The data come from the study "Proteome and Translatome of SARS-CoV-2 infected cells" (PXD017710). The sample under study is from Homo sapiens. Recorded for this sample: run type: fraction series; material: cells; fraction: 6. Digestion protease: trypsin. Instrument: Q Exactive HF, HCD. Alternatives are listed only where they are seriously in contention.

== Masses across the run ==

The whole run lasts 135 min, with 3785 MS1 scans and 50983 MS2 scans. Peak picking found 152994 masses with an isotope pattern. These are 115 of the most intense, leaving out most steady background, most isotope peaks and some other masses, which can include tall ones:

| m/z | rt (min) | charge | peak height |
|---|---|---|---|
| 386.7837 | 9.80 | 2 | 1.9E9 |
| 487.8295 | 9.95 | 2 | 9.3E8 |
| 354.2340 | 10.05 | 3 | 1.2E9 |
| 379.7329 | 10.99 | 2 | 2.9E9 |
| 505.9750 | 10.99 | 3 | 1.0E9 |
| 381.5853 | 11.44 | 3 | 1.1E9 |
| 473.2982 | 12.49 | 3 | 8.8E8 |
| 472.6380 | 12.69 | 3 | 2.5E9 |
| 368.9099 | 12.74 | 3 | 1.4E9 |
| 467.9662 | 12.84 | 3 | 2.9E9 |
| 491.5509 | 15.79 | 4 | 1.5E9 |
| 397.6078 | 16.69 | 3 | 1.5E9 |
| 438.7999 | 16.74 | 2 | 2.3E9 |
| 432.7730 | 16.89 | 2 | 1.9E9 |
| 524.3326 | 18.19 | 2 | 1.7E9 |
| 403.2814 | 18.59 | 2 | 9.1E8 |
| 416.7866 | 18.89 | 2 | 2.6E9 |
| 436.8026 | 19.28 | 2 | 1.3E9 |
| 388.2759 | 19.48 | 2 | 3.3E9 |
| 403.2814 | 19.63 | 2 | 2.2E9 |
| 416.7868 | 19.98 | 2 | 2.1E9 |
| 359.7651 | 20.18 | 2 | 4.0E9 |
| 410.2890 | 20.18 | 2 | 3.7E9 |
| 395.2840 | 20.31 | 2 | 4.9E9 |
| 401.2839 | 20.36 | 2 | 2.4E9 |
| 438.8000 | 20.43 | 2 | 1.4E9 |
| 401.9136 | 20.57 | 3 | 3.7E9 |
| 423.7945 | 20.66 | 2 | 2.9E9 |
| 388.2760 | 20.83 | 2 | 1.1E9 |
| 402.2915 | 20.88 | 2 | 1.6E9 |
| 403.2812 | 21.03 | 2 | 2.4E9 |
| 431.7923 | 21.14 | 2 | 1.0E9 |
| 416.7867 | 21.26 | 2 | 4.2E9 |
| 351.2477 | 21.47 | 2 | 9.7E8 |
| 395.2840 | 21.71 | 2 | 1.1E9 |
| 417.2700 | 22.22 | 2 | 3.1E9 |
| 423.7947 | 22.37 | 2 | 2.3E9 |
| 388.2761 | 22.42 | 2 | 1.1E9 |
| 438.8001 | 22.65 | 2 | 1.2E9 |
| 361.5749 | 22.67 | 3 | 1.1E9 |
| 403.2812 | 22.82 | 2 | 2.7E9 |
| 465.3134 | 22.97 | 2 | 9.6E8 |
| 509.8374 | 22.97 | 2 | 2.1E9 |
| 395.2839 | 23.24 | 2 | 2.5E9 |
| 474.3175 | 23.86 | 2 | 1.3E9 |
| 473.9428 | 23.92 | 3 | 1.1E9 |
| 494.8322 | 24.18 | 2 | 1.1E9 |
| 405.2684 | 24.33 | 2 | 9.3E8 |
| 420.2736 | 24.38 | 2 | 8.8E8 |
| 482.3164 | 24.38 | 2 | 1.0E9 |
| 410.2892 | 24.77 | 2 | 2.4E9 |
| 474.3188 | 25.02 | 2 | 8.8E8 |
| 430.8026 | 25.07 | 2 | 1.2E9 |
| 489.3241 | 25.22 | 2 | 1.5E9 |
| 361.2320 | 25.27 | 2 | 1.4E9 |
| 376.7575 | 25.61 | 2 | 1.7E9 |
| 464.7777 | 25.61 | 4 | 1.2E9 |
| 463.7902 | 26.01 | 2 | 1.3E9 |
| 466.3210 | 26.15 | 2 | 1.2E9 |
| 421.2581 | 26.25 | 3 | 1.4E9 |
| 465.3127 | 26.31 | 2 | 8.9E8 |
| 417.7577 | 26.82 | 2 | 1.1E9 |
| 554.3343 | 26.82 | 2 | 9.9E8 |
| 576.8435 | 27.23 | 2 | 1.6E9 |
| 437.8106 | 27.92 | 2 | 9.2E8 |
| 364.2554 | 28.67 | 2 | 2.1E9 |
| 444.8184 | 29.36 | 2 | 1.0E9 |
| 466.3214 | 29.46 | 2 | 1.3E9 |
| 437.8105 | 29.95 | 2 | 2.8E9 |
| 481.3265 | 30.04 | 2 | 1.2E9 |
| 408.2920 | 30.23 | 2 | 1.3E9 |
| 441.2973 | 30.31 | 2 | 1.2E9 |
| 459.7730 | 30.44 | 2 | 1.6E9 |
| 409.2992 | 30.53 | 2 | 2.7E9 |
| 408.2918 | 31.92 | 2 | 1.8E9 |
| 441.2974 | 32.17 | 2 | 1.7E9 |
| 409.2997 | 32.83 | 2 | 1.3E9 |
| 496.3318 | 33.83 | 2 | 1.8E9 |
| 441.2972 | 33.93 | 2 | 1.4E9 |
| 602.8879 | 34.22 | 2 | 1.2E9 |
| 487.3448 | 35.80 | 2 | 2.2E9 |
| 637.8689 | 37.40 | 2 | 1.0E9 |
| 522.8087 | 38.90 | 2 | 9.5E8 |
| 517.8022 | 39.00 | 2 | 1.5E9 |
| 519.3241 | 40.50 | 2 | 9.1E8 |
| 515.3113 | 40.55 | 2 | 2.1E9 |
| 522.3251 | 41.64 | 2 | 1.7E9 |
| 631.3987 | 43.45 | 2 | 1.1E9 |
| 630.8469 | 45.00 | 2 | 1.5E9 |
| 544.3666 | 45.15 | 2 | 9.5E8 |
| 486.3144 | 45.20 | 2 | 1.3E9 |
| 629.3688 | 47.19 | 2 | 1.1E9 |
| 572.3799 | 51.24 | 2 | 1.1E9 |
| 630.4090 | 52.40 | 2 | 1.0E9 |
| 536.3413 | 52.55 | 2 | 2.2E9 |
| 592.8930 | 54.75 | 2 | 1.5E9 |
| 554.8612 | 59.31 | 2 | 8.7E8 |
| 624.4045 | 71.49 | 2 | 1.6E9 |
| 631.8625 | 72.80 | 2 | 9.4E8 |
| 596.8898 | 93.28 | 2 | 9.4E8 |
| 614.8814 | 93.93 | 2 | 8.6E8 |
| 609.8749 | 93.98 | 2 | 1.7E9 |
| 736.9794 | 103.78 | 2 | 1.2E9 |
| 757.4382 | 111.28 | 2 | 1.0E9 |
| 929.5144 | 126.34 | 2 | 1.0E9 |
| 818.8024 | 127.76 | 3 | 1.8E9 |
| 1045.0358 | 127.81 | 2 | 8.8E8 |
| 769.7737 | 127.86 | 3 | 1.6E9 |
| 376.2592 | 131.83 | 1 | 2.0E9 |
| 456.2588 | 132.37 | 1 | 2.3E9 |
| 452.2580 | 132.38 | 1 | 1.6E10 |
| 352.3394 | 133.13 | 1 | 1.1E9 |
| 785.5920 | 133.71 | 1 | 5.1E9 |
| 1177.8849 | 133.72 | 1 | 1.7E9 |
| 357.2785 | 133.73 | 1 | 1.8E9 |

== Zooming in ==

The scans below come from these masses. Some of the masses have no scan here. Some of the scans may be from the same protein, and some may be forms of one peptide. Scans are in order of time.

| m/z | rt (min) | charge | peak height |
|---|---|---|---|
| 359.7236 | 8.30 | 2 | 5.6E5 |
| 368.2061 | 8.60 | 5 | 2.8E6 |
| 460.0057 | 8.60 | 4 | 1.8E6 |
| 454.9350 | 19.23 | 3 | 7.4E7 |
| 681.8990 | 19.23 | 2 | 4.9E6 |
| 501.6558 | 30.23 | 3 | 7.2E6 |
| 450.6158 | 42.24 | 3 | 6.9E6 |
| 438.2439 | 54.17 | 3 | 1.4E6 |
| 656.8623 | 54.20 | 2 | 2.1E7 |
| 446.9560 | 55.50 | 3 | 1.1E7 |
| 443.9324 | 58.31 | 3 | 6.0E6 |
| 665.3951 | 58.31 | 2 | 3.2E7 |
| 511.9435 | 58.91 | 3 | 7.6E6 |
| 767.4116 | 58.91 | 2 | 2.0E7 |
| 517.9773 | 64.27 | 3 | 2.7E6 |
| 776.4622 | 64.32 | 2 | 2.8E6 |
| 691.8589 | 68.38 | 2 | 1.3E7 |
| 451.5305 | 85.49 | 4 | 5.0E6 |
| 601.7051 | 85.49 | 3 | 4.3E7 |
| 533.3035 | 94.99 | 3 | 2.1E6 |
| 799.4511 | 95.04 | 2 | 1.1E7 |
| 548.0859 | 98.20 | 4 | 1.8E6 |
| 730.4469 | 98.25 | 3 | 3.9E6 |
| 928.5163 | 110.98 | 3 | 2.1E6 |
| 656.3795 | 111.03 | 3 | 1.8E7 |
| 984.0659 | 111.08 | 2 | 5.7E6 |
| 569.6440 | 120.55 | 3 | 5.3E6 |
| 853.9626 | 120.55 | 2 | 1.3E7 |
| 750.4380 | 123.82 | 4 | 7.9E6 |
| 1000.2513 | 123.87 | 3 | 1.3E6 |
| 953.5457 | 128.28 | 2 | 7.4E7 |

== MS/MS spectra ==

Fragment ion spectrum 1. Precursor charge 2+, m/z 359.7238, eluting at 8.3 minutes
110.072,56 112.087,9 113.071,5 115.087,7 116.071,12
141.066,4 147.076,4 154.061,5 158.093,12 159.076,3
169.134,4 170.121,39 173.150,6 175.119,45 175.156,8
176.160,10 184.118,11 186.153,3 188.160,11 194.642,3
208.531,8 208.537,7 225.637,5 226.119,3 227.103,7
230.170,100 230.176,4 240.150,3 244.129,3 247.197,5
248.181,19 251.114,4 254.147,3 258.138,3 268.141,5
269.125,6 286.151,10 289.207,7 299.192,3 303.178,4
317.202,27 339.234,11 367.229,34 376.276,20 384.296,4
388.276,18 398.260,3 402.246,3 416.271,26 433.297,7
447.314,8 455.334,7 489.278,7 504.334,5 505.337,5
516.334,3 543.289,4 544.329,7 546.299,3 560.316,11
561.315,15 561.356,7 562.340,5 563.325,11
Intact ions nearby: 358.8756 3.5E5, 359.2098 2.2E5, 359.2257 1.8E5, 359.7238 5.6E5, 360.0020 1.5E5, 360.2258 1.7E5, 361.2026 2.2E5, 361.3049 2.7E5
Call: unassigned

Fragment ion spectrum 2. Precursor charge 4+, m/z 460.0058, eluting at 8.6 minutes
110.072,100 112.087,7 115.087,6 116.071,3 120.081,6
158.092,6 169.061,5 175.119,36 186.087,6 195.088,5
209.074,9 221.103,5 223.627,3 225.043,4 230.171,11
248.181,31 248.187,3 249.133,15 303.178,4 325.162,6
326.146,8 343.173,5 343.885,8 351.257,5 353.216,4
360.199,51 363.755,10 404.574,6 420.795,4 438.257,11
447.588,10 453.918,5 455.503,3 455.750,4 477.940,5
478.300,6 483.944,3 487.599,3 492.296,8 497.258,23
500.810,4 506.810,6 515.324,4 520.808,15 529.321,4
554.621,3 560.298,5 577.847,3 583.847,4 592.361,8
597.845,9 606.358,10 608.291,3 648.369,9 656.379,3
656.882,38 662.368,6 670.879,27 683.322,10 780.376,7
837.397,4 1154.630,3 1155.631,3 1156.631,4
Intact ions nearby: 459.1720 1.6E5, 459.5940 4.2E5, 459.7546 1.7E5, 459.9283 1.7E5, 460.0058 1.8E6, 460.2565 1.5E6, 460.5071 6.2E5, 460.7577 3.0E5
Call: (tmt)-K(tmt)RPC(cam)GPGEHGQR (prob. 0.99)
Source protein: 28S rRNA (uridine-N(3))-methyltransferase (SPOUT1, Q5T280)
Fragment assignments:
m/z 175.119: y(1)
m/z 303.178: y(2)
m/z 360.199: y(3)
m/z 497.258: y(4)
m/z 249.133: y(4)++
m/z 683.322: y(6)
m/z 780.376: y(7)
m/z 837.397: y(8)
m/z 420.795: b(3)++
m/z 500.810: b(4)++
m/z 529.321: b(5)++
m/z 353.216: b(5)+++
m/z 577.847: b(6)++
m/z 606.358: b(7)++
m/z 404.574: b(7)+++
m/z 670.879: b(8)++
m/z 447.588: b(8)+++
m/z 158.092: y(1)-NH3
m/z 343.173: y(3)-NH3
m/z 608.291: y(5)-H2O
m/z 363.755: b(2)-NH3++
m/z 492.296: b(4)-NH3++
m/z 520.808: b(5)-NH3++
m/z 597.845: b(7)-NH3++
m/z 662.368: b(8)-NH3++
m/z 455.503: prec-H2O++++
m/z 455.750: prec-NH3++++
m/z 186.087: int(GQ)
m/z 195.088: int(HG)
m/z 110.072: imm. H
m/z 112.087: imm. R-NH3
m/z 230.171: intact tag

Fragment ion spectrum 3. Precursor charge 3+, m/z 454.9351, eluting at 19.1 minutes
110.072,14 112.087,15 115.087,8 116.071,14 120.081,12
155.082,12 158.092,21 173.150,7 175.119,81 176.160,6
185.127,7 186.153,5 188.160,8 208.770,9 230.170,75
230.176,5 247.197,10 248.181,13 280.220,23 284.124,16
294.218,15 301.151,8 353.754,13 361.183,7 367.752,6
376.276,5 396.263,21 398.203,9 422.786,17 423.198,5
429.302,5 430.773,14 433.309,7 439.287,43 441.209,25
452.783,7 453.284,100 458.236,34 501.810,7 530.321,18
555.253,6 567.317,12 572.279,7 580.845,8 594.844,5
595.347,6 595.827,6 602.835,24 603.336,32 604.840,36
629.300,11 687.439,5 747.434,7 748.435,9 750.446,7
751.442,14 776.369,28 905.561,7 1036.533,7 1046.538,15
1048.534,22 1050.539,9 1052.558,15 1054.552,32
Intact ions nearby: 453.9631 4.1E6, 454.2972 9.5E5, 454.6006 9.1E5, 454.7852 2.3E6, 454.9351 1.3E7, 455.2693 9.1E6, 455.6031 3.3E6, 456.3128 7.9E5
Call: (tmt)-K(tmt)FGNPGER (prob. 0.99)
Source protein: Probable ATP-dependent RNA helicase DDX17 (DDX17, Q92841)
Fragment assignments:
m/z 175.119: y(1)
m/z 361.183: y(3)
m/z 458.236: y(4)
m/z 572.279: y(5)
m/z 629.300: y(6)
m/z 776.369: y(7)
m/z 294.218: b(1)++
m/z 367.752: b(2)++
m/z 396.263: b(3)++
m/z 905.561: b(4)
m/z 453.284: b(4)++
m/z 501.810: b(5)++
m/z 530.321: b(6)++
m/z 594.844: b(7)++
m/z 158.092: y(1)-NH3
m/z 441.209: y(4)-NH3
m/z 555.253: y(5)-NH3
m/z 284.124: int(PGE)
m/z 112.087: imm. R-NH3
m/z 120.081: imm. F
m/z 230.170: intact tag
m/z 595.347: b(7)++ iso1

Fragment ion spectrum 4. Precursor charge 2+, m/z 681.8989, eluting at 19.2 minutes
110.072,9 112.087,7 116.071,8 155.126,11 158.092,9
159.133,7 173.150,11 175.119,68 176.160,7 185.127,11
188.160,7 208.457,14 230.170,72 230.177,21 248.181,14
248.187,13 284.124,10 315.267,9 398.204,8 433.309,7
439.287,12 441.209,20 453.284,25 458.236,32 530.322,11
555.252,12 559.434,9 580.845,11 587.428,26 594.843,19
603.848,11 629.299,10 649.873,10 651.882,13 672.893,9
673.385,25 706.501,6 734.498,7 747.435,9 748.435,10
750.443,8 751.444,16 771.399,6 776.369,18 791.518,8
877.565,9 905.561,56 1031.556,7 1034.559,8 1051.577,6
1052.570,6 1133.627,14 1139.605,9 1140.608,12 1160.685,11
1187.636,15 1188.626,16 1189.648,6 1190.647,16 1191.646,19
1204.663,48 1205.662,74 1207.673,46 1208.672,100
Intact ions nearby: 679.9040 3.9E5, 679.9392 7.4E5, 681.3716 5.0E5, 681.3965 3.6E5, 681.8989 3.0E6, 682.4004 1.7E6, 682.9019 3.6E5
The same neutral mass as scan 3, in a different charge state and at about the same time. Shared peaks include that scan's b(4), b(4)++, b(6)++, b(7)++, y(1), y(4), y(6) and y(7).
Call: (tmt)-K(tmt)FGNPGER (prob. 0.99)
Source protein: Probable ATP-dependent RNA helicase DDX17 (DDX17, Q92841)
Fragment assignments:
m/z 175.119: y(1)
m/z 458.236: y(4)
m/z 629.299: y(6)
m/z 776.369: y(7)
m/z 587.428: b(1)
m/z 734.498: b(2)
m/z 791.518: b(3)
m/z 905.561: b(4)
m/z 453.284: b(4)++
m/z 530.322: b(6)++
m/z 594.843: b(7)++
m/z 158.092: y(1)-NH3
m/z 441.209: y(4)-NH3
m/z 555.252: y(5)-NH3
m/z 559.434: a(1)
m/z 706.501: a(2)
m/z 877.565: a(4)
m/z 672.893: prec-H2O++
m/z 673.385: prec-NH3++
m/z 284.124: int(PGE)
m/z 112.087: imm. R-NH3
m/z 230.170: intact tag

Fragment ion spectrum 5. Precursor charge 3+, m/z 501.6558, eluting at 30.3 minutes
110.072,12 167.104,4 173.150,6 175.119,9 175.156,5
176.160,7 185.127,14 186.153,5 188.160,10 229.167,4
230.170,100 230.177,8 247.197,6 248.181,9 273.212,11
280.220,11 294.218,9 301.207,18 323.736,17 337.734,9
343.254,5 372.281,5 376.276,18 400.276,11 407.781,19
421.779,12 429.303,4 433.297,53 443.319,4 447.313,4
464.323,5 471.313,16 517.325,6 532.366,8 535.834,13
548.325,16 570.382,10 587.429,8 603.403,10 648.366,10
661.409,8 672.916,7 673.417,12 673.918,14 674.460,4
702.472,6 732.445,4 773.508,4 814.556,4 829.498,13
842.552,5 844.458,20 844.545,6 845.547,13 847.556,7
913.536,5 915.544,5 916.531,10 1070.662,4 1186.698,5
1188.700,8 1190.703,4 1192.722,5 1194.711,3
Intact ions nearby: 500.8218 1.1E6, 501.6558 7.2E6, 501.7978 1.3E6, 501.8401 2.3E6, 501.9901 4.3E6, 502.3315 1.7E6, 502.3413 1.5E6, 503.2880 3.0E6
Call: (tmt)-K(tmt)SPALDGK(tmt) (prob. 0.99)
Source protein: Inositol hexakisphosphate and diphosphoinositol-pentakisphosphate kinase 2 (PPIP5K2, O43314) (or a close relative)
Fragment assignments:
m/z 376.276: y(1)
m/z 433.297: y(2)
m/z 548.325: y(3)
m/z 661.409: y(4)
m/z 732.445: y(5)
m/z 829.498: y(6)
m/z 916.531: y(7)
m/z 587.429: b(1)
m/z 294.218: b(1)++
m/z 674.460: b(2)
m/z 337.734: b(2)++
m/z 842.552: b(4)
m/z 421.779: b(4)++
m/z 1070.662: b(6)
m/z 535.834: b(6)++
m/z 814.556: a(4)
m/z 230.170: intact tag

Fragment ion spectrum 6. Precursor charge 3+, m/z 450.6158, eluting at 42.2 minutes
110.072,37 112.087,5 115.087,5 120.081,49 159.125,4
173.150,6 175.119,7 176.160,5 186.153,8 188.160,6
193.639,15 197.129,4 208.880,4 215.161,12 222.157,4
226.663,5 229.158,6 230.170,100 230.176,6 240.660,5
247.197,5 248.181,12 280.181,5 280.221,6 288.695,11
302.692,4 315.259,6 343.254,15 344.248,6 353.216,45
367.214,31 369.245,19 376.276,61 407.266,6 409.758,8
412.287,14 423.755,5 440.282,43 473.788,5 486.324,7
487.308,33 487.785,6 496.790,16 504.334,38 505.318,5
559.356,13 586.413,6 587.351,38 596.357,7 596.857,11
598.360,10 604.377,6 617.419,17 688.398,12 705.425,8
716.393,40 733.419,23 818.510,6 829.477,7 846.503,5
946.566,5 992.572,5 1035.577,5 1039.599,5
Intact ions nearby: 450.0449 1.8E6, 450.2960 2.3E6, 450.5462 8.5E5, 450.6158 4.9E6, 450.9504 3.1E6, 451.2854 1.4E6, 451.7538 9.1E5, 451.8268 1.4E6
Call: (tmt)-RAFELQK(tmt) (prob. 0.99)
Source protein: Flotillin-2 (FLOT2, Q14254)
Fragment assignments:
m/z 376.276: y(1)
m/z 504.334: y(2)
m/z 617.419: y(3)
m/z 193.639: b(1)++
m/z 229.158: b(2)++
m/z 604.377: b(3)
m/z 302.692: b(3)++
m/z 733.419: b(4)
m/z 367.214: b(4)++
m/z 846.503: b(5)
m/z 423.755: b(5)++
m/z 487.785: b(6)++
m/z 486.324: y(2)-H2O
m/z 487.308: y(2)-NH3
m/z 440.282: b(2)-NH3
m/z 587.351: b(3)-NH3
m/z 716.393: b(4)-NH3
m/z 829.477: b(5)-NH3
m/z 705.425: a(4)
m/z 818.510: a(5)
m/z 112.087: imm. R-NH3
m/z 120.081: imm. F
m/z 230.170: intact tag

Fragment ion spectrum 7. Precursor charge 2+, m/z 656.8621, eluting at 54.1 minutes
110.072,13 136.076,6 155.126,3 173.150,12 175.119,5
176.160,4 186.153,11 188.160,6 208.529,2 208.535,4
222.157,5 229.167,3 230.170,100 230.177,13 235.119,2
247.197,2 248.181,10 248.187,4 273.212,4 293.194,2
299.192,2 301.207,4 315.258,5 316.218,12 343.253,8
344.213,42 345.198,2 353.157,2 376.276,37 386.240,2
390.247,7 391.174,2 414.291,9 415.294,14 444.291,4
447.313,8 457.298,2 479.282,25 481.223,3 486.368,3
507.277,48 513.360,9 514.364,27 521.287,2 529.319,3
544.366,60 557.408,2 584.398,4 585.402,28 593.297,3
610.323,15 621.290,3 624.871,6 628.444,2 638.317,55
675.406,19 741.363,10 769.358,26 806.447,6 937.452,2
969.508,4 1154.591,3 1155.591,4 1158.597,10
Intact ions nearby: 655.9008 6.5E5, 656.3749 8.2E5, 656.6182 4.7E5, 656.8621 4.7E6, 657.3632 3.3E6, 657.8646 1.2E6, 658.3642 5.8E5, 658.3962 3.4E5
Call: (tmt)-NYMMPAK(tmt) (prob. 0.99)
Source protein: Leucine--tRNA ligase, cytoplasmic (LARS1, Q9P2J5)
Fragment assignments:
m/z 376.276: y(1)
m/z 447.313: y(2)
m/z 544.366: y(3)
m/z 675.406: y(4)
m/z 806.447: y(5)
m/z 969.508: y(6)
m/z 344.213: b(1)
m/z 507.277: b(2)
m/z 638.317: b(3)
m/z 769.358: b(4)
m/z 937.452: b(6)
m/z 621.290: b(3)-NH3
m/z 316.218: a(1)
m/z 479.282: a(2)
m/z 610.323: a(3)
m/z 741.363: a(4)
m/z 136.076: imm. Y
m/z 230.170: intact tag

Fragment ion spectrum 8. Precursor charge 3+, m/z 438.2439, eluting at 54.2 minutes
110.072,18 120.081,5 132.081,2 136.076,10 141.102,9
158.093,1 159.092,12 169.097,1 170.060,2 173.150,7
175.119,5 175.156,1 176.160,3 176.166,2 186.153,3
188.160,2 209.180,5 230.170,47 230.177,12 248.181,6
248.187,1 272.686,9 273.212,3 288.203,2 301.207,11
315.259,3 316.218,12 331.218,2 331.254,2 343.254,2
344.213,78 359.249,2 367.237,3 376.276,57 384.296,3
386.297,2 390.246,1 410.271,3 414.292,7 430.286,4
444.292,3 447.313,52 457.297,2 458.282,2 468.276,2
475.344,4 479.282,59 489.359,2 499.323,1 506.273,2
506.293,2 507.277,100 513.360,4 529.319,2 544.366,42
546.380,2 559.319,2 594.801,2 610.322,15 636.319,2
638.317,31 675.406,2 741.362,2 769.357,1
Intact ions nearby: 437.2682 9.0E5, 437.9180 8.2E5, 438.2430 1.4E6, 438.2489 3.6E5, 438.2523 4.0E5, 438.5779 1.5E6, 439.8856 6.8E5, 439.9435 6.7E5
The same neutral mass as scan 7, at another charge and at about the same time. The peaks in common include scan 7's b(1), b(2), b(3), b(4), y(1), y(2), y(3) and y(4).
Call: (tmt)-NYMMPAK(tmt) (prob. 0.99)
Source protein: Leucine--tRNA ligase, cytoplasmic (LARS1, Q9P2J5)
Fragment assignments:
m/z 376.276: y(1)
m/z 447.313: y(2)
m/z 544.366: y(3)
m/z 272.686: y(3)++
m/z 675.406: y(4)
m/z 344.213: b(1)
m/z 507.277: b(2)
m/z 638.317: b(3)
m/z 769.357: b(4)
m/z 359.249: y(1)-NH3
m/z 430.286: y(2)-NH3
m/z 316.218: a(1)
m/z 479.282: a(2)
m/z 610.322: a(3)
m/z 741.362: a(4)
m/z 141.102: int(PA-CO)
m/z 169.097: int(PA)
m/z 136.076: imm. Y
m/z 230.170: intact tag

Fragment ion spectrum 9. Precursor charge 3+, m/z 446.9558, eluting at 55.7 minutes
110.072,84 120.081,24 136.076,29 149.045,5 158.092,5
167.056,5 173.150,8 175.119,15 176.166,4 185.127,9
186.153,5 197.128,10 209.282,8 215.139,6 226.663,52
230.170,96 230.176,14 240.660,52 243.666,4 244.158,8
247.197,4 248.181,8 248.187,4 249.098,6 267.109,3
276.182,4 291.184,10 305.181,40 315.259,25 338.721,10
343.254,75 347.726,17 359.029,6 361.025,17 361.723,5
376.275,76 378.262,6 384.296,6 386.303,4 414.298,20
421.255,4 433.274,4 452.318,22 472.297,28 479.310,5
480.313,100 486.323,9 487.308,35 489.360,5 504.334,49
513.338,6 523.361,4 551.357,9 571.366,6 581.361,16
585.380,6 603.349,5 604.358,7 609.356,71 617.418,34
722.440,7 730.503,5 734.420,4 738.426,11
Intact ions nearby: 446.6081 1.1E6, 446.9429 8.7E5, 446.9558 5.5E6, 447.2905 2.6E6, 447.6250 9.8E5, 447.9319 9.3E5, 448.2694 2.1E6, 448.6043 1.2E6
Call: (tmt)-LHEILQK(tmt) (prob. 0.99)
Source protein: Inositol hexakisphosphate and diphosphoinositol-pentakisphosphate kinase 2 (PPIP5K2, O43314)
Fragment assignments:
m/z 376.275: y(1)
m/z 504.334: y(2)
m/z 617.418: y(3)
m/z 730.503: y(4)
m/z 343.254: b(1)
m/z 480.313: b(2)
m/z 240.660: b(2)++
m/z 609.356: b(3)
m/z 305.181: b(3)++
m/z 722.440: b(4)
m/z 361.723: b(4)++
m/z 486.323: y(2)-H2O
m/z 487.308: y(2)-NH3
m/z 244.158: y(2)-NH3++
m/z 315.259: a(1)
m/z 452.318: a(2)
m/z 581.361: a(3)
m/z 249.098: int(HE-H2O)
m/z 267.109: int(HE)
m/z 110.072: imm. H
m/z 230.170: intact tag

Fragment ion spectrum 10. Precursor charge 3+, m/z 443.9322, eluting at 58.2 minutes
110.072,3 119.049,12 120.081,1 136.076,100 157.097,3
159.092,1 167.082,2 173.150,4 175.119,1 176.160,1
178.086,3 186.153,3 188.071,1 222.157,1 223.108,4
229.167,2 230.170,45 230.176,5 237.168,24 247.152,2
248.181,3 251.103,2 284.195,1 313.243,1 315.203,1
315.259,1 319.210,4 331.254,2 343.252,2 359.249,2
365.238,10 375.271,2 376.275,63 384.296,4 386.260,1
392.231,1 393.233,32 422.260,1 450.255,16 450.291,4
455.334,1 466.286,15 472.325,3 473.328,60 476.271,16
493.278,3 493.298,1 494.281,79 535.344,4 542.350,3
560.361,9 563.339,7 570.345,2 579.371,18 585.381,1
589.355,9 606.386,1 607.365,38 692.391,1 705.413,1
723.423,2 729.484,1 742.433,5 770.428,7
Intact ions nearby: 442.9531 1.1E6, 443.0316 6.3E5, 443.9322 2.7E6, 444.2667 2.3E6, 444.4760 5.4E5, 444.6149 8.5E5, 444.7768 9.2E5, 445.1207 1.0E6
Call: (tmt)-YTIYSPK(tmt) (prob. 0.99)
Source protein: Leucine--tRNA ligase, cytoplasmic (LARS1, Q9P2J5)
Fragment assignments:
m/z 376.275: y(1)
m/z 473.328: y(2)
m/z 237.168: y(2)++
m/z 560.361: y(3)
m/z 723.423: y(4)
m/z 393.233: b(1)
m/z 494.281: b(2)
m/z 607.365: b(3)
m/z 770.428: b(4)
m/z 359.249: y(1)-NH3
m/z 542.350: y(3)-H2O
m/z 705.413: y(4)-H2O
m/z 476.271: b(2)-H2O
m/z 589.355: b(3)-H2O
m/z 365.238: a(1)
m/z 466.286: a(2)
m/z 579.371: a(3)
m/z 742.433: a(4)
m/z 223.108: int(YS-CO)
m/z 251.103: int(YS)
m/z 136.076: imm. Y
m/z 230.170: intact tag

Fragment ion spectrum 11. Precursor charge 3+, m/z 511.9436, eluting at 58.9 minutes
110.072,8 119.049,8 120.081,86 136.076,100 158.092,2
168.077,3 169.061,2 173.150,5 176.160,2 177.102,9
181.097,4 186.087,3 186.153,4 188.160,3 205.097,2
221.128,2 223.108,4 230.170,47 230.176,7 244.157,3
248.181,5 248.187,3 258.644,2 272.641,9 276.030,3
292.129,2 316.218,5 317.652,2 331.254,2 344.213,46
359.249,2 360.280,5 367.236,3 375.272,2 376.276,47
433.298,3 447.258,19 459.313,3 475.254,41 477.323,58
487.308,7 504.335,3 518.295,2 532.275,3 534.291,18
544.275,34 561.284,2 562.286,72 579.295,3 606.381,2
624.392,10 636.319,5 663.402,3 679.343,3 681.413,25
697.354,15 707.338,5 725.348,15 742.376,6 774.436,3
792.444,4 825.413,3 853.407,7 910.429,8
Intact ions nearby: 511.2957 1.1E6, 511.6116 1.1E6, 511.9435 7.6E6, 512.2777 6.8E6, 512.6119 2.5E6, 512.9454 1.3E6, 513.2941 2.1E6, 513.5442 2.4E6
Call: (tmt)-NMSYQGFTK(tmt) (prob. 0.99)
Source protein: Leucine--tRNA ligase, cytoplasmic (LARS1, Q9P2J5)
Fragment assignments:
m/z 376.276: y(1)
m/z 477.323: y(2)
m/z 624.392: y(3)
m/z 681.413: y(4)
m/z 344.213: b(1)
m/z 475.254: b(2)
m/z 562.286: b(3)
m/z 725.348: b(4)
m/z 853.407: b(5)
m/z 910.429: b(6)
m/z 359.249: y(1)-NH3
m/z 459.313: y(2)-H2O
m/z 606.381: y(3)-H2O
m/z 663.402: y(4)-H2O
m/z 792.444: y(5)-NH3
m/z 544.275: b(3)-H2O
m/z 707.338: b(4)-H2O
m/z 316.218: a(1)
m/z 447.258: a(2)
m/z 534.291: a(3)
m/z 697.354: a(4)
m/z 825.413: a(5)
m/z 158.092: int(QG-CO)
m/z 177.102: int(GF-CO)
m/z 186.087: int(QG)
m/z 205.097: int(GF)
m/z 292.129: int(YQ)
m/z 120.081: imm. F
m/z 136.076: imm. Y
m/z 230.170: intact tag

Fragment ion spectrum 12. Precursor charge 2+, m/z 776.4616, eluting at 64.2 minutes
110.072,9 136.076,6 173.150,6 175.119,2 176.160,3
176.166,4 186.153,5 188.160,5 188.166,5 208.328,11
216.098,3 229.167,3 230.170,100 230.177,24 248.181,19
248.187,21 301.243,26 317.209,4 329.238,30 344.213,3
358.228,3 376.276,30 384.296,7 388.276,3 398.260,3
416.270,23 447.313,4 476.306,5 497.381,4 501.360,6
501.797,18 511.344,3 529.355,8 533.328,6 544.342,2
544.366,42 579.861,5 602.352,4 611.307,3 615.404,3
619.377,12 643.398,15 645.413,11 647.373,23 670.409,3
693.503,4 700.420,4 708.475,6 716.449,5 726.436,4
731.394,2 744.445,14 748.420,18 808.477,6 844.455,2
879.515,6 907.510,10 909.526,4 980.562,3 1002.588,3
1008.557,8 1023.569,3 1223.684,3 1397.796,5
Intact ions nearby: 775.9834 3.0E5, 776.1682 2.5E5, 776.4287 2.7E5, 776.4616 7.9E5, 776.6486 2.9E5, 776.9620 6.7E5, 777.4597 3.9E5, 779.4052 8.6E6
Call: (tmt)-VSLNTYTPAK(tmt) (prob. 0.99)
Source protein: Inositol hexakisphosphate and diphosphoinositol-pentakisphosphate kinase 2 (PPIP5K2, O43314)
Fragment assignments:
m/z 376.276: y(1)
m/z 447.313: y(2)
m/z 544.366: y(3)
m/z 645.413: y(4)
m/z 808.477: y(5)
m/z 909.526: y(6)
m/z 1023.569: y(7)
m/z 1223.684: y(9)
m/z 329.238: b(1)
m/z 416.270: b(2)
m/z 529.355: b(3)
m/z 643.398: b(4)
m/z 744.445: b(5)
m/z 907.510: b(6)
m/z 1008.557: b(7)
m/z 398.260: b(2)-H2O
m/z 511.344: b(3)-H2O
m/z 726.436: b(5)-H2O
m/z 301.243: a(1)
m/z 388.276: a(2)
m/z 501.360: a(3)
m/z 615.404: a(4)
m/z 716.449: a(5)
m/z 879.515: a(6)
m/z 980.562: a(7)
m/z 216.098: int(NT)
m/z 136.076: imm. Y
m/z 230.170: intact tag

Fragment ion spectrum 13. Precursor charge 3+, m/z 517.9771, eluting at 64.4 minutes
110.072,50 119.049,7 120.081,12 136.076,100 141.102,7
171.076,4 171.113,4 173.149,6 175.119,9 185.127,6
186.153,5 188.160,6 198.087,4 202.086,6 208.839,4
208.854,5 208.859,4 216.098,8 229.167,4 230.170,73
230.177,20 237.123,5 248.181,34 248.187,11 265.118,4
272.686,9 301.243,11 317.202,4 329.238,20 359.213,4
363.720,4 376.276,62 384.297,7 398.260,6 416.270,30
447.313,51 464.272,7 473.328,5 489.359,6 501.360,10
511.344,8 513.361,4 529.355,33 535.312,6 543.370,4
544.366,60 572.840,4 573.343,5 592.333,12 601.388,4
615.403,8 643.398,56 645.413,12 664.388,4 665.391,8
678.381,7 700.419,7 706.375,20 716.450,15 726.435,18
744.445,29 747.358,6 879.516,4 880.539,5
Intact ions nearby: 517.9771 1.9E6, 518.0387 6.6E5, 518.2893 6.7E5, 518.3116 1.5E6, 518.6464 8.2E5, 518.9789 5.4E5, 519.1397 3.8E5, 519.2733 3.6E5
Same neutral mass as scan 12, in a different charge state and at about the same time. Recurring here: scan 12's b(2), b(3), b(4), b(5), y(1), y(2), y(3) and y(4).
Call: (tmt)-VSLNTYTPAK(tmt) (prob. 0.99)
Source protein: Inositol hexakisphosphate and diphosphoinositol-pentakisphosphate kinase 2 (PPIP5K2, O43314)
Fragment assignments:
m/z 376.276: y(1)
m/z 447.313: y(2)
m/z 544.366: y(3)
m/z 272.686: y(3)++
m/z 645.413: y(4)
m/z 329.238: b(1)
m/z 416.270: b(2)
m/z 529.355: b(3)
m/z 643.398: b(4)
m/z 744.445: b(5)
m/z 398.260: b(2)-H2O
m/z 511.344: b(3)-H2O
m/z 726.435: b(5)-H2O
m/z 301.243: a(1)
m/z 501.360: a(3)
m/z 615.403: a(4)
m/z 716.450: a(5)
m/z 198.087: int(NT-H2O)
m/z 216.098: int(NT)
m/z 237.123: int(TY-CO)
m/z 265.118: int(TY)
m/z 136.076: imm. Y
m/z 230.170: intact tag

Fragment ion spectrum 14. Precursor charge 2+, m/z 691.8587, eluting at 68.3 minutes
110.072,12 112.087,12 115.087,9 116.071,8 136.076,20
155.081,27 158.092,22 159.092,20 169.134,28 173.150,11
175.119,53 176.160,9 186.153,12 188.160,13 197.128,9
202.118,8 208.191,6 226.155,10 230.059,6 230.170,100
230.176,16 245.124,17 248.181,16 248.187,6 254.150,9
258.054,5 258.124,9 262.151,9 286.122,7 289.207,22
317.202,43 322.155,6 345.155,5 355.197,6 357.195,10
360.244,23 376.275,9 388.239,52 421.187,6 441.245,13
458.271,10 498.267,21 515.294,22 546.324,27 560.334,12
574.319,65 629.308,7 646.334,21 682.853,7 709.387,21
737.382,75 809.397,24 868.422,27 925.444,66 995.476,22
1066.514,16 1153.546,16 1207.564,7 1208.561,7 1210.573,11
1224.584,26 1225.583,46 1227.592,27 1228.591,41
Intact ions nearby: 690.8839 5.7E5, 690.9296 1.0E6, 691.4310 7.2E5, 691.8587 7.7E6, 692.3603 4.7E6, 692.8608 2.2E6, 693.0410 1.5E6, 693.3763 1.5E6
Call: (tmt)-SAWYMGPVSR (prob. 0.99)
Source protein: Crk-like protein (CRKL, P46109)
Fragment assignments:
m/z 175.119: y(1)
m/z 262.151: y(2)
m/z 458.271: y(4)
m/z 515.294: y(5)
m/z 646.334: y(6)
m/z 809.397: y(7)
m/z 995.476: y(8)
m/z 1066.514: y(9)
m/z 317.202: b(1)
m/z 388.239: b(2)
m/z 574.319: b(3)
m/z 737.382: b(4)
m/z 868.422: b(5)
m/z 925.444: b(6)
m/z 158.092: y(1)-NH3
m/z 245.124: y(2)-NH3
m/z 441.245: y(4)-NH3
m/z 498.267: y(5)-NH3
m/z 629.308: y(6)-NH3
m/z 289.207: a(1)
m/z 360.244: a(2)
m/z 546.324: a(3)
m/z 709.387: a(4)
m/z 682.853: prec-H2O++
m/z 155.081: int(GP)
m/z 169.134: int(PV-CO)
m/z 197.128: int(PV)
m/z 254.150: int(GPV)
m/z 258.124: int(AW)
m/z 286.122: int(MGP)
m/z 421.187: int(AWY)
m/z 112.087: imm. R-NH3
m/z 136.076: imm. Y
m/z 159.092: imm. W
m/z 230.170: intact tag

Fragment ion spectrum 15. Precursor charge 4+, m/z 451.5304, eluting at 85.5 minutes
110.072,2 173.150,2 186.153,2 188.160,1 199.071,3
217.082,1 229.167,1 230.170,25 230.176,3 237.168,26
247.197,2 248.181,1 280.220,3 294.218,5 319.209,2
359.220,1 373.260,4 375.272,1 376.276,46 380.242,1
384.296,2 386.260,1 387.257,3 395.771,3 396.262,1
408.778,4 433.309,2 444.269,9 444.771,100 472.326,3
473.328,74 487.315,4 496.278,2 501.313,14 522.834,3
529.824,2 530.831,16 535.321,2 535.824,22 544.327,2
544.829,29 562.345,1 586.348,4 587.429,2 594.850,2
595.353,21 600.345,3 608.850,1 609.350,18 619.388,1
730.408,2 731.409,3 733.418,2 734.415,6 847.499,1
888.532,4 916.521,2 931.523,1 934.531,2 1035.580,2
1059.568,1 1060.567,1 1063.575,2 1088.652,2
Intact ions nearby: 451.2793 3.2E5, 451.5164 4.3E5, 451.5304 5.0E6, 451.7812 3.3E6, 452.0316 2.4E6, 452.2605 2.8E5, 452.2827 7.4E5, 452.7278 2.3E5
Call: (tmt)-K(tmt)WDLSELPK(tmt) (prob. 0.99)
Source protein: Probable ATP-dependent RNA helicase DDX17 (DDX17, Q92841)
Fragment assignments:
m/z 376.276: y(1)
m/z 473.328: y(2)
m/z 237.168: y(2)++
m/z 587.429: b(1)
m/z 294.218: b(1)++
m/z 387.257: b(2)++
m/z 888.532: b(3)
m/z 444.771: b(3)++
m/z 501.313: b(4)++
m/z 1088.652: b(5)
m/z 544.829: b(5)++
m/z 609.350: b(6)++
m/z 535.824: b(5)-H2O++
m/z 600.345: b(6)-H2O++
m/z 199.071: int(SE-H2O)
m/z 217.082: int(SE)
m/z 230.170: intact tag

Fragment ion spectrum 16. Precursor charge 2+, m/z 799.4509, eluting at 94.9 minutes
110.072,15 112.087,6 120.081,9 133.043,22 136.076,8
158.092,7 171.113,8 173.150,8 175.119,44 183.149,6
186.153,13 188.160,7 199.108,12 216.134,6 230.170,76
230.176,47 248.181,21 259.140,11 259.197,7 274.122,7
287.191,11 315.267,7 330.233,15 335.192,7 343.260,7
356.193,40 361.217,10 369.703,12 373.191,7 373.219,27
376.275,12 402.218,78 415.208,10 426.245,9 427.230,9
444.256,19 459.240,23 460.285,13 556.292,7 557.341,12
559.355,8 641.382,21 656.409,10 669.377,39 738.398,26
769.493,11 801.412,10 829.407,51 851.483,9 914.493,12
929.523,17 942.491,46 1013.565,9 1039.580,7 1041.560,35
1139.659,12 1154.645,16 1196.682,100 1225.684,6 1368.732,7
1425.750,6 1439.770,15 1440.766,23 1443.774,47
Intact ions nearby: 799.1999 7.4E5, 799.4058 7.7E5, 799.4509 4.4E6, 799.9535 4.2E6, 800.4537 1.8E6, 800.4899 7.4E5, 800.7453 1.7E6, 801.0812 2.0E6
Call: (tmt)-GDGPIC(cam)LVLAPTR (prob. 0.99)
Source protein: Probable ATP-dependent RNA helicase DDX17 (DDX17, Q92841) (or a close relative)
Fragment assignments:
m/z 175.119: y(1)
m/z 373.219: y(3)
m/z 444.256: y(4)
m/z 557.341: y(5)
m/z 656.409: y(6)
m/z 769.493: y(7)
m/z 929.523: y(8)
m/z 1139.659: y(10)
m/z 1196.682: y(11)
m/z 287.191: b(1)
m/z 402.218: b(2)
m/z 459.240: b(3)
m/z 556.292: b(4)
m/z 669.377: b(5)
m/z 829.407: b(6)
m/z 942.491: b(7)
m/z 1041.560: b(8)
m/z 1154.645: b(9)
m/z 1225.684: b(10)
m/z 158.092: y(1)-NH3
m/z 259.140: y(2)-NH3
m/z 356.193: y(3)-NH3
m/z 426.245: y(4)-H2O
m/z 427.230: y(4)-NH3
m/z 259.197: a(1)
m/z 641.382: a(5)
m/z 801.412: a(6)
m/z 914.493: a(7)
m/z 1013.565: a(8)
m/z 171.113: int(PT-CO)
m/z 199.108: int(PT)
m/z 274.122: int(IC(cam))
m/z 373.191: int(C(cam)LV)
m/z 112.087: imm. R-NH3
m/z 133.043: imm. C(cam)
m/z 230.170: intact tag

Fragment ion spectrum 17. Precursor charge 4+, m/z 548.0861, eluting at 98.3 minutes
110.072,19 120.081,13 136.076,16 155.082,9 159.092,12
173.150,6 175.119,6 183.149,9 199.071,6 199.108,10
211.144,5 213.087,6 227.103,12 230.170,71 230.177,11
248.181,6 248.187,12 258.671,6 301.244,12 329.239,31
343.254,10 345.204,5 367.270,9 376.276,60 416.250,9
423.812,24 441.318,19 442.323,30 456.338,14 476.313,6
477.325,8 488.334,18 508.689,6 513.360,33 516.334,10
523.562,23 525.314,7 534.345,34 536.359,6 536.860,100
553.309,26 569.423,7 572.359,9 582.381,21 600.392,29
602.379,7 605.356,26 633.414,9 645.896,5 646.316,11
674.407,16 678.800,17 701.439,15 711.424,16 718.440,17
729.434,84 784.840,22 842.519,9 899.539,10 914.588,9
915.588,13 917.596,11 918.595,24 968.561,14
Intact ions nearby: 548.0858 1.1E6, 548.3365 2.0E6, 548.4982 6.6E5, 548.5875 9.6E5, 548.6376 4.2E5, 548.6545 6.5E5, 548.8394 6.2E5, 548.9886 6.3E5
Call: (tmt)-VIASELGSMPELK(tmt)K(tmt) (prob. 0.99)
Source protein: Leucine--tRNA ligase, cytoplasmic (LARS1, Q9P2J5)
Fragment assignments:
m/z 376.276: y(1)
m/z 367.270: y(2)++
m/z 423.812: y(3)++
m/z 488.334: y(4)++
m/z 536.860: y(5)++
m/z 602.379: y(6)++
m/z 645.896: y(7)++
m/z 674.407: y(8)++
m/z 329.239: b(1)
m/z 442.323: b(2)
m/z 513.360: b(3)
m/z 600.392: b(4)
m/z 729.434: b(5)
m/z 842.519: b(6)
m/z 899.539: b(7)
m/z 582.381: b(4)-H2O
m/z 711.424: b(5)-H2O
m/z 968.561: b(8)-H2O
m/z 301.244: a(1)
m/z 701.439: a(5)
m/z 199.108: int(PE-CO)
m/z 227.103: int(PE)
m/z 230.170: intact tag

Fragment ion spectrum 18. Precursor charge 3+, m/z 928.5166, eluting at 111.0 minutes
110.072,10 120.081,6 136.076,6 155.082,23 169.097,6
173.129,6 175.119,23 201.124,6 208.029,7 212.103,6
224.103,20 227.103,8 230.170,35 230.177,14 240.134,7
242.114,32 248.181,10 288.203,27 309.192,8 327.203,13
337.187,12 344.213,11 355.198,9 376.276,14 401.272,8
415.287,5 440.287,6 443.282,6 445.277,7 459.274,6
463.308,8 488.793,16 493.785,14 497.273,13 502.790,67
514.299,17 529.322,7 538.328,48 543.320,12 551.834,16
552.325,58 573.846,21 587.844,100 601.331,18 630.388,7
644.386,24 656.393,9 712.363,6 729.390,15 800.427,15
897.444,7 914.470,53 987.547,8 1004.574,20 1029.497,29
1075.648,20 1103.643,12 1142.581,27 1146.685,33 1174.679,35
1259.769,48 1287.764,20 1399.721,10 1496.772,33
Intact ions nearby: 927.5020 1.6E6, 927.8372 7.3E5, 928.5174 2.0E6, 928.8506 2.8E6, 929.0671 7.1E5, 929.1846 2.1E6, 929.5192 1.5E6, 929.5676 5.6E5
Call: (tmt)-GRPYTLSVALPGSILDNAQSPELR (prob. 0.99)
Source protein: 28S rRNA (uridine-N(3))-methyltransferase (SPOUT1, Q5T280)
Fragment assignments:
m/z 175.119: y(1)
m/z 288.203: y(2)
m/z 514.299: y(4)
m/z 601.331: y(5)
m/z 729.390: y(6)
m/z 800.427: y(7)
m/z 914.470: y(8)
m/z 1029.497: y(9)
m/z 1142.581: y(10)
m/z 1399.721: y(13)
m/z 1496.772: y(14)
m/z 459.274: b(6)++
m/z 1004.574: b(7)
m/z 502.790: b(7)++
m/z 1103.643: b(8)
m/z 552.325: b(8)++
m/z 1174.679: b(9)
m/z 587.844: b(9)++
m/z 1287.764: b(10)
m/z 644.386: b(10)++
m/z 497.273: y(4)-NH3
m/z 712.363: y(6)-NH3
m/z 897.444: y(8)-NH3
m/z 987.547: b(7)-NH3
m/z 493.785: b(7)-H2O++
m/z 543.320: b(8)-H2O++
m/z 1075.648: a(8)
m/z 1146.685: a(9)
m/z 1259.769: a(10)
m/z 155.082: int(PG)
m/z 173.129: int(LS-CO)
m/z 201.124: int(LS)
m/z 224.103: int(PGS-H2O)
m/z 227.103: int(PE)
m/z 242.114: int(PGS)
m/z 355.198: int(LPGS)
m/z 136.076: imm. Y
m/z 230.170: intact tag

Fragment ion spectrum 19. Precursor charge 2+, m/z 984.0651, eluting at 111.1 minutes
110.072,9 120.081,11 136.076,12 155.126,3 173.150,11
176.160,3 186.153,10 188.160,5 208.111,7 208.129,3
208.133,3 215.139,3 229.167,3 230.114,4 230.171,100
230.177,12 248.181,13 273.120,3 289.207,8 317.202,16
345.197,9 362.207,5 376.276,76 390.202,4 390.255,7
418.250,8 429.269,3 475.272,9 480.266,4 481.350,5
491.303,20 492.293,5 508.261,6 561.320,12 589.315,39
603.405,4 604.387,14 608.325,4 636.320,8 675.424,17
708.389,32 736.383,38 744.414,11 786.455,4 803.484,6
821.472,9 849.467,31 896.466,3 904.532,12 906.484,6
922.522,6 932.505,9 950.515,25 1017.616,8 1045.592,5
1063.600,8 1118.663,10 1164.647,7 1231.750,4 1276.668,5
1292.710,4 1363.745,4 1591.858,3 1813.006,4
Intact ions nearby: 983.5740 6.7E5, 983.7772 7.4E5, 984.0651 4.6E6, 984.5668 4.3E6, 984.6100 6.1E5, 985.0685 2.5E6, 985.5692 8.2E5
Call: (tmt)-STGNFLTLTQAIDK(tmt) (prob. 0.99)
Source protein: Leucine--tRNA ligase, cytoplasmic (LARS1, Q9P2J5)
Fragment assignments:
m/z 376.276: y(1)
m/z 491.303: y(2)
m/z 604.387: y(3)
m/z 675.424: y(4)
m/z 803.484: y(5)
m/z 904.532: y(6)
m/z 1017.616: y(7)
m/z 1118.663: y(8)
m/z 1231.750: y(9)
m/z 317.202: b(1)
m/z 418.250: b(2)
m/z 475.272: b(3)
m/z 589.315: b(4)
m/z 736.383: b(5)
m/z 849.467: b(6)
m/z 950.515: b(7)
m/z 1063.600: b(8)
m/z 1164.647: b(9)
m/z 1292.710: b(10)
m/z 1363.745: b(11)
m/z 1591.858: b(13)
m/z 786.455: y(5)-NH3
m/z 932.505: b(7)-H2O
m/z 1045.592: b(8)-H2O
m/z 289.207: a(1)
m/z 390.255: a(2)
m/z 561.320: a(4)
m/z 708.389: a(5)
m/z 821.472: a(6)
m/z 922.522: a(7)
m/z 215.139: int(LT)
m/z 230.114: int(TQ)
m/z 273.120: int(TGN)
m/z 362.207: int(FLT)
m/z 429.269: int(LTLT)
m/z 120.081: imm. F
m/z 230.171: intact tag

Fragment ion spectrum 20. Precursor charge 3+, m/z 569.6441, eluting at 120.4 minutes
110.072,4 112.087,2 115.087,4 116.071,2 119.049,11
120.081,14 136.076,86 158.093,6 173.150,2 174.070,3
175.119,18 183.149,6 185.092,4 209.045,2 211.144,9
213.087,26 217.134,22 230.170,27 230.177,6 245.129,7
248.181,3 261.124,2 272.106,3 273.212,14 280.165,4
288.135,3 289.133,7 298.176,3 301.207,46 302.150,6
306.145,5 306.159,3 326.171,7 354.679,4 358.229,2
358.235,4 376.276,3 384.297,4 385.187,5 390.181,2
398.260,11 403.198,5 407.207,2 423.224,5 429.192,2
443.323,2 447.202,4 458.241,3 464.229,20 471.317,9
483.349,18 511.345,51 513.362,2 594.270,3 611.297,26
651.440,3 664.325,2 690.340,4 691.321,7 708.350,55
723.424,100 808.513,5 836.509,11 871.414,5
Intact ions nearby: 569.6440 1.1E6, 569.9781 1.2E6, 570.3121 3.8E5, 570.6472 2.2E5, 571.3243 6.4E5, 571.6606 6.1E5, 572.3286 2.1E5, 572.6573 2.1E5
Call: (tmt)-APLPDLYPFGTMR (prob. 0.99)
Source protein: Probable ATP-dependent RNA helicase DDX17 (DDX17, Q92841)
Fragment assignments:
m/z 175.119: y(1)
m/z 306.159: y(2)
m/z 407.207: y(3)
m/z 464.229: y(4)
m/z 611.297: y(5)
m/z 708.350: y(6)
m/z 354.679: y(6)++
m/z 871.414: y(7)
m/z 301.207: b(1)
m/z 398.260: b(2)
m/z 511.345: b(3)
m/z 723.424: b(5)
m/z 836.509: b(6)
m/z 158.093: y(1)-NH3
m/z 289.133: y(2)-NH3
m/z 390.181: y(3)-NH3
m/z 447.202: y(4)-NH3
m/z 594.270: y(5)-NH3
m/z 690.340: y(6)-H2O
m/z 691.321: y(6)-NH3
m/z 273.212: a(1)
m/z 483.349: a(3)
m/z 808.513: a(6)
m/z 183.149: int(PL-CO)
m/z 185.092: int(PD-CO)
m/z 211.144: int(PL)
m/z 213.087: int(PD)
m/z 217.134: int(PF-CO)
m/z 245.129: int(PF)
m/z 261.124: int(YP)
m/z 288.135: int(FGT-H2O)
m/z 302.150: int(PFG)
m/z 306.145: int(FGT)
m/z 326.171: int(LPD)
m/z 403.198: int(PFGT)
m/z 423.224: int(PLPD)
m/z 112.087: imm. R-NH3
m/z 120.081: imm. F
m/z 136.076: imm. Y
m/z 230.170: intact tag

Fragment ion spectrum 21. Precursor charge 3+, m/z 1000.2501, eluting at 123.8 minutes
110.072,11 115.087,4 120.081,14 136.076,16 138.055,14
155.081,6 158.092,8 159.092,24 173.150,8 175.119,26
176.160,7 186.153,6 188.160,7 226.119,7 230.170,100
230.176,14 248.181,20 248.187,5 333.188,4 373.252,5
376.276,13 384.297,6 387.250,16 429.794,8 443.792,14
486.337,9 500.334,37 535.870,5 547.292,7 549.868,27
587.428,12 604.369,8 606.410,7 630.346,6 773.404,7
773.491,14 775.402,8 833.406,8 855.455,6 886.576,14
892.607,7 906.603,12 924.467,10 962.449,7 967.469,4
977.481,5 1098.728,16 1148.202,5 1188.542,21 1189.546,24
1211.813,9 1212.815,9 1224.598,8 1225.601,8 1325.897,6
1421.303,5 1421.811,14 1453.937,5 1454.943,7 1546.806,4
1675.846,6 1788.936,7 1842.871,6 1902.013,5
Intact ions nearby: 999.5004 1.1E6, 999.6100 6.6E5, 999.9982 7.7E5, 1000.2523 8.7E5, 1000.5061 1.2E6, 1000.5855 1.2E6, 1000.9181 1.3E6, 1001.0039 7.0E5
Call: (tmt)-K(tmt)GEILVIIEK(tmt)PEEQWWSAR (prob. 0.99)
Source protein: Crk-like protein (CRKL, P46109)
Fragment assignments:
m/z 175.119: y(1)
m/z 333.188: y(3)
m/z 833.406: y(6)
m/z 962.449: y(7)
m/z 1188.542: y(9)
m/z 773.404: y(10)++
m/z 587.428: b(1)
m/z 773.491: b(3)
m/z 387.250: b(3)++
m/z 886.576: b(4)
m/z 443.792: b(4)++
m/z 500.334: b(5)++
m/z 1098.728: b(6)
m/z 549.868: b(6)++
m/z 1211.813: b(7)
m/z 606.410: b(7)++
m/z 1453.937: b(9)
m/z 158.092: y(1)-NH3
m/z 159.092: imm. W
m/z 230.170: intact tag
m/z 1189.546: y(9) iso1
m/z 1212.815: b(7) iso1
m/z 1454.943: b(9) iso1

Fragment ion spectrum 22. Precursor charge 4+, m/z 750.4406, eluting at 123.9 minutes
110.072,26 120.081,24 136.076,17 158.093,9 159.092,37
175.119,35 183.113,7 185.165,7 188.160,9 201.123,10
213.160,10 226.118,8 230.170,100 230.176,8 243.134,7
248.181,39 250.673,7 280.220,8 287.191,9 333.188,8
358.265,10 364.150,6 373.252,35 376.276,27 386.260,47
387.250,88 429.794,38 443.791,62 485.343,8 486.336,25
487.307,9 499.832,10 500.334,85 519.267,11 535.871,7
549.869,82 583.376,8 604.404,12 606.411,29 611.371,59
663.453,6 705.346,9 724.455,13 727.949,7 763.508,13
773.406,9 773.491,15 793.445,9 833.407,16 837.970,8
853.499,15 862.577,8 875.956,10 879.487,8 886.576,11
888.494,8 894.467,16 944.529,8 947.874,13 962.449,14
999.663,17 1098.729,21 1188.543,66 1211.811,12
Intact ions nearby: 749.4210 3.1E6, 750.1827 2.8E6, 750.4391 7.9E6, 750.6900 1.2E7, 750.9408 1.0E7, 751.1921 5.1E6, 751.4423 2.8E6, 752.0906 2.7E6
The same neutral mass as scan 21, at another charge and at about the same time. The peaks in common include that scan's b(7), b(7)++, y(1), y(3), y(6), y(7), y(9) and y(10)++.
Call: (tmt)-K(tmt)GEILVIIEK(tmt)PEEQWWSAR (prob. 0.99)
Source protein: Crk-like protein (CRKL, P46109)
Fragment assignments:
m/z 175.119: y(1)
m/z 333.188: y(3)
m/z 519.267: y(4)
m/z 705.346: y(5)
m/z 833.407: y(6)
m/z 962.449: y(7)
m/z 1188.543: y(9)
m/z 773.406: y(10)++
m/z 894.467: y(12)++
m/z 773.491: b(3)
m/z 387.250: b(3)++
m/z 886.576: b(4)
m/z 443.791: b(4)++
m/z 999.663: b(5)
m/z 500.334: b(5)++
m/z 1098.729: b(6)
m/z 549.869: b(6)++
m/z 1211.811: b(7)
m/z 606.411: b(7)++
m/z 604.404: b(10)+++
m/z 158.093: y(1)-NH3
m/z 185.165: int(LV-CO)
m/z 213.160: int(LV)
m/z 243.134: int(EI)
m/z 487.307: int(EK(tmt))
m/z 159.092: imm. W
m/z 230.170: intact tag

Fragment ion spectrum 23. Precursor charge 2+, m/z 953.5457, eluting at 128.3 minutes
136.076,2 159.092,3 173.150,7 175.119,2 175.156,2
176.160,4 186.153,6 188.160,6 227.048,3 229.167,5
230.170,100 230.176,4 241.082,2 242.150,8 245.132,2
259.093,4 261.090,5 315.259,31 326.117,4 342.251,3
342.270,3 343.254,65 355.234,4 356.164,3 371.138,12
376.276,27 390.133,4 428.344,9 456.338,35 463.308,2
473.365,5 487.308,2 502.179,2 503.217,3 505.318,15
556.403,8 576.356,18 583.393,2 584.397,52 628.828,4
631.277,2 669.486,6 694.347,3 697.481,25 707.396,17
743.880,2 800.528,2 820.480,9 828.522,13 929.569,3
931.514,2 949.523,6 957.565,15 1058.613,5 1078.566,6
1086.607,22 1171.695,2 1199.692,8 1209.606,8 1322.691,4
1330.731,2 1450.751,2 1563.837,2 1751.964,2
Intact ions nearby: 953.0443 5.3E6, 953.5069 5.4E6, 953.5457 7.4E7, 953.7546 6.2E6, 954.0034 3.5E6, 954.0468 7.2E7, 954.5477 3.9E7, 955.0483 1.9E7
Call: (tmt)-LIQLMEEIMAEK(tmt) (prob. 0.99)
Source protein: Probable ATP-dependent RNA helicase DDX17 (DDX17, Q92841)
Fragment assignments:
m/z 376.276: y(1)
m/z 505.318: y(2)
m/z 576.356: y(3)
m/z 707.396: y(4)
m/z 820.480: y(5)
m/z 949.523: y(6)
m/z 1078.566: y(7)
m/z 1209.606: y(8)
m/z 1322.691: y(9)
m/z 1450.751: y(10)
m/z 1563.837: y(11)
m/z 343.254: b(1)
m/z 456.338: b(2)
m/z 584.397: b(3)
m/z 697.481: b(4)
m/z 828.522: b(5)
m/z 957.565: b(6)
m/z 1086.607: b(7)
m/z 1199.692: b(8)
m/z 1330.731: b(9)
m/z 487.308: y(2)-H2O
m/z 931.514: y(6)-H2O
m/z 315.259: a(1)
m/z 428.344: a(2)
m/z 556.403: a(3)
m/z 669.486: a(4)
m/z 800.528: a(5)
m/z 929.569: a(6)
m/z 1058.613: a(7)
m/z 1171.695: a(8)
m/z 241.082: int(EE-H2O)
m/z 242.150: int(IQ)
m/z 245.132: int(LM)
m/z 259.093: int(EE)
m/z 261.090: int(ME)
m/z 355.234: int(IQL)
m/z 390.133: int(MEE)
m/z 503.217: int(LMEE)
m/z 230.170: intact tag

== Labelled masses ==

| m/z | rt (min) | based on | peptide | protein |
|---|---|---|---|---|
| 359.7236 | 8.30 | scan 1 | unlabelled | - |
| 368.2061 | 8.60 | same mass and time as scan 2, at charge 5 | (tmt)-K(tmt)RPC(cam)GPGEHGQR | SPOUT1 |
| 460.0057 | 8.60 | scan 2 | (tmt)-K(tmt)RPC(cam)GPGEHGQR | SPOUT1 |
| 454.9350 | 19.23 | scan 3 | (tmt)-K(tmt)FGNPGER | DDX17 |
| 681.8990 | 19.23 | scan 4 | (tmt)-K(tmt)FGNPGER | DDX17 |
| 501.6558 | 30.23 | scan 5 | (tmt)-K(tmt)SPALDGK(tmt) | PPIP5K2 (or a close relative) |
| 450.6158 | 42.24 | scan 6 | (tmt)-RAFELQK(tmt) | FLOT2 |
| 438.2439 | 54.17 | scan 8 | (tmt)-NYMMPAK(tmt) | LARS1 |
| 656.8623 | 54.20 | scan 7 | (tmt)-NYMMPAK(tmt) | LARS1 |
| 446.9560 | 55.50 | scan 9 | (tmt)-LHEILQK(tmt) | PPIP5K2 |
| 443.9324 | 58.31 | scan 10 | (tmt)-YTIYSPK(tmt) | LARS1 |
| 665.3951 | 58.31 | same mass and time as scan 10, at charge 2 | (tmt)-YTIYSPK(tmt) | LARS1 |
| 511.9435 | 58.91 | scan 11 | (tmt)-NMSYQGFTK(tmt) | LARS1 |
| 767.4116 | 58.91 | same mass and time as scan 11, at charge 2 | (tmt)-NMSYQGFTK(tmt) | LARS1 |
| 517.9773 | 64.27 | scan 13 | (tmt)-VSLNTYTPAK(tmt) | PPIP5K2 |
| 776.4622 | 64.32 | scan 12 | (tmt)-VSLNTYTPAK(tmt) | PPIP5K2 |
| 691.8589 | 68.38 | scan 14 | (tmt)-SAWYMGPVSR | CRKL |
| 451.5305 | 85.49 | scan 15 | (tmt)-K(tmt)WDLSELPK(tmt) | DDX17 |
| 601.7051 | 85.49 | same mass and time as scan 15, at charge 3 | (tmt)-K(tmt)WDLSELPK(tmt) | DDX17 |
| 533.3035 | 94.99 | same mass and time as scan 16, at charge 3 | (tmt)-GDGPIC(cam)LVLAPTR | DDX17 (or a close relative) |
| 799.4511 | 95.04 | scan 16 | (tmt)-GDGPIC(cam)LVLAPTR | DDX17 (or a close relative) |
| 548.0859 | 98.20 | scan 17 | (tmt)-VIASELGSMPELK(tmt)K(tmt) | LARS1 |
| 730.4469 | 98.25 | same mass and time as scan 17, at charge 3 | (tmt)-VIASELGSMPELK(tmt)K(tmt) | LARS1 |
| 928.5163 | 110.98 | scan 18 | (tmt)-GRPYTLSVALPGSILDNAQSPELR | SPOUT1 |
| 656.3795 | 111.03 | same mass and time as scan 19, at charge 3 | (tmt)-STGNFLTLTQAIDK(tmt) | LARS1 |
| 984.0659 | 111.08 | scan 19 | (tmt)-STGNFLTLTQAIDK(tmt) | LARS1 |
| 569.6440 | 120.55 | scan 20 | (tmt)-APLPDLYPFGTMR | DDX17 |
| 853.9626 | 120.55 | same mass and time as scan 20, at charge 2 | (tmt)-APLPDLYPFGTMR | DDX17 |
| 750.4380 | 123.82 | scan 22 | (tmt)-K(tmt)GEILVIIEK(tmt)PEEQWWSAR | CRKL |
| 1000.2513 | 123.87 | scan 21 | (tmt)-K(tmt)GEILVIIEK(tmt)PEEQWWSAR | CRKL |
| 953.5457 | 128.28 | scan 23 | (tmt)-LIQLMEEIMAEK(tmt) | DDX17 |

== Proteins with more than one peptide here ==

- Scans 2 and 18: 2 peptides of 28S rRNA (uridine-N(3))-methyltransferase (SPOUT1, Q5T280). These scans cover residues 7-18 and 70-93 of its 376 residues.
- Scans 3, 4, 15, 16, 20 and 23: 5 peptides of Probable ATP-dependent RNA helicase DDX17 (DDX17, Q92841). These scans cover residues 69-81, 109-116, 121-129, 242-254 and 406-417 of its 729 residues. 1 of the peptides could also come from a close relative.
- Scans 5, 9, 12 and 13: 3 peptides of Inositol hexakisphosphate and diphosphoinositol-pentakisphosphate kinase 2 (PPIP5K2, O43314). These scans cover residues 263-270, 623-629 and 1179-1188 of its 1243 residues. 1 of the peptides could also come from a close relative.
- Scans 7, 8, 10, 11, 17 and 19: 5 peptides of Leucine--tRNA ligase, cytoplasmic (LARS1, Q9P2J5). These scans cover residues 237-243, 333-341, 720-733, 915-921 and 971-984 of its 1176 residues.
- Scans 14, 21 and 22: 2 peptides of Crk-like protein (CRKL, P46109). These scans cover residues 12-21 and 146-164 of its 303 residues.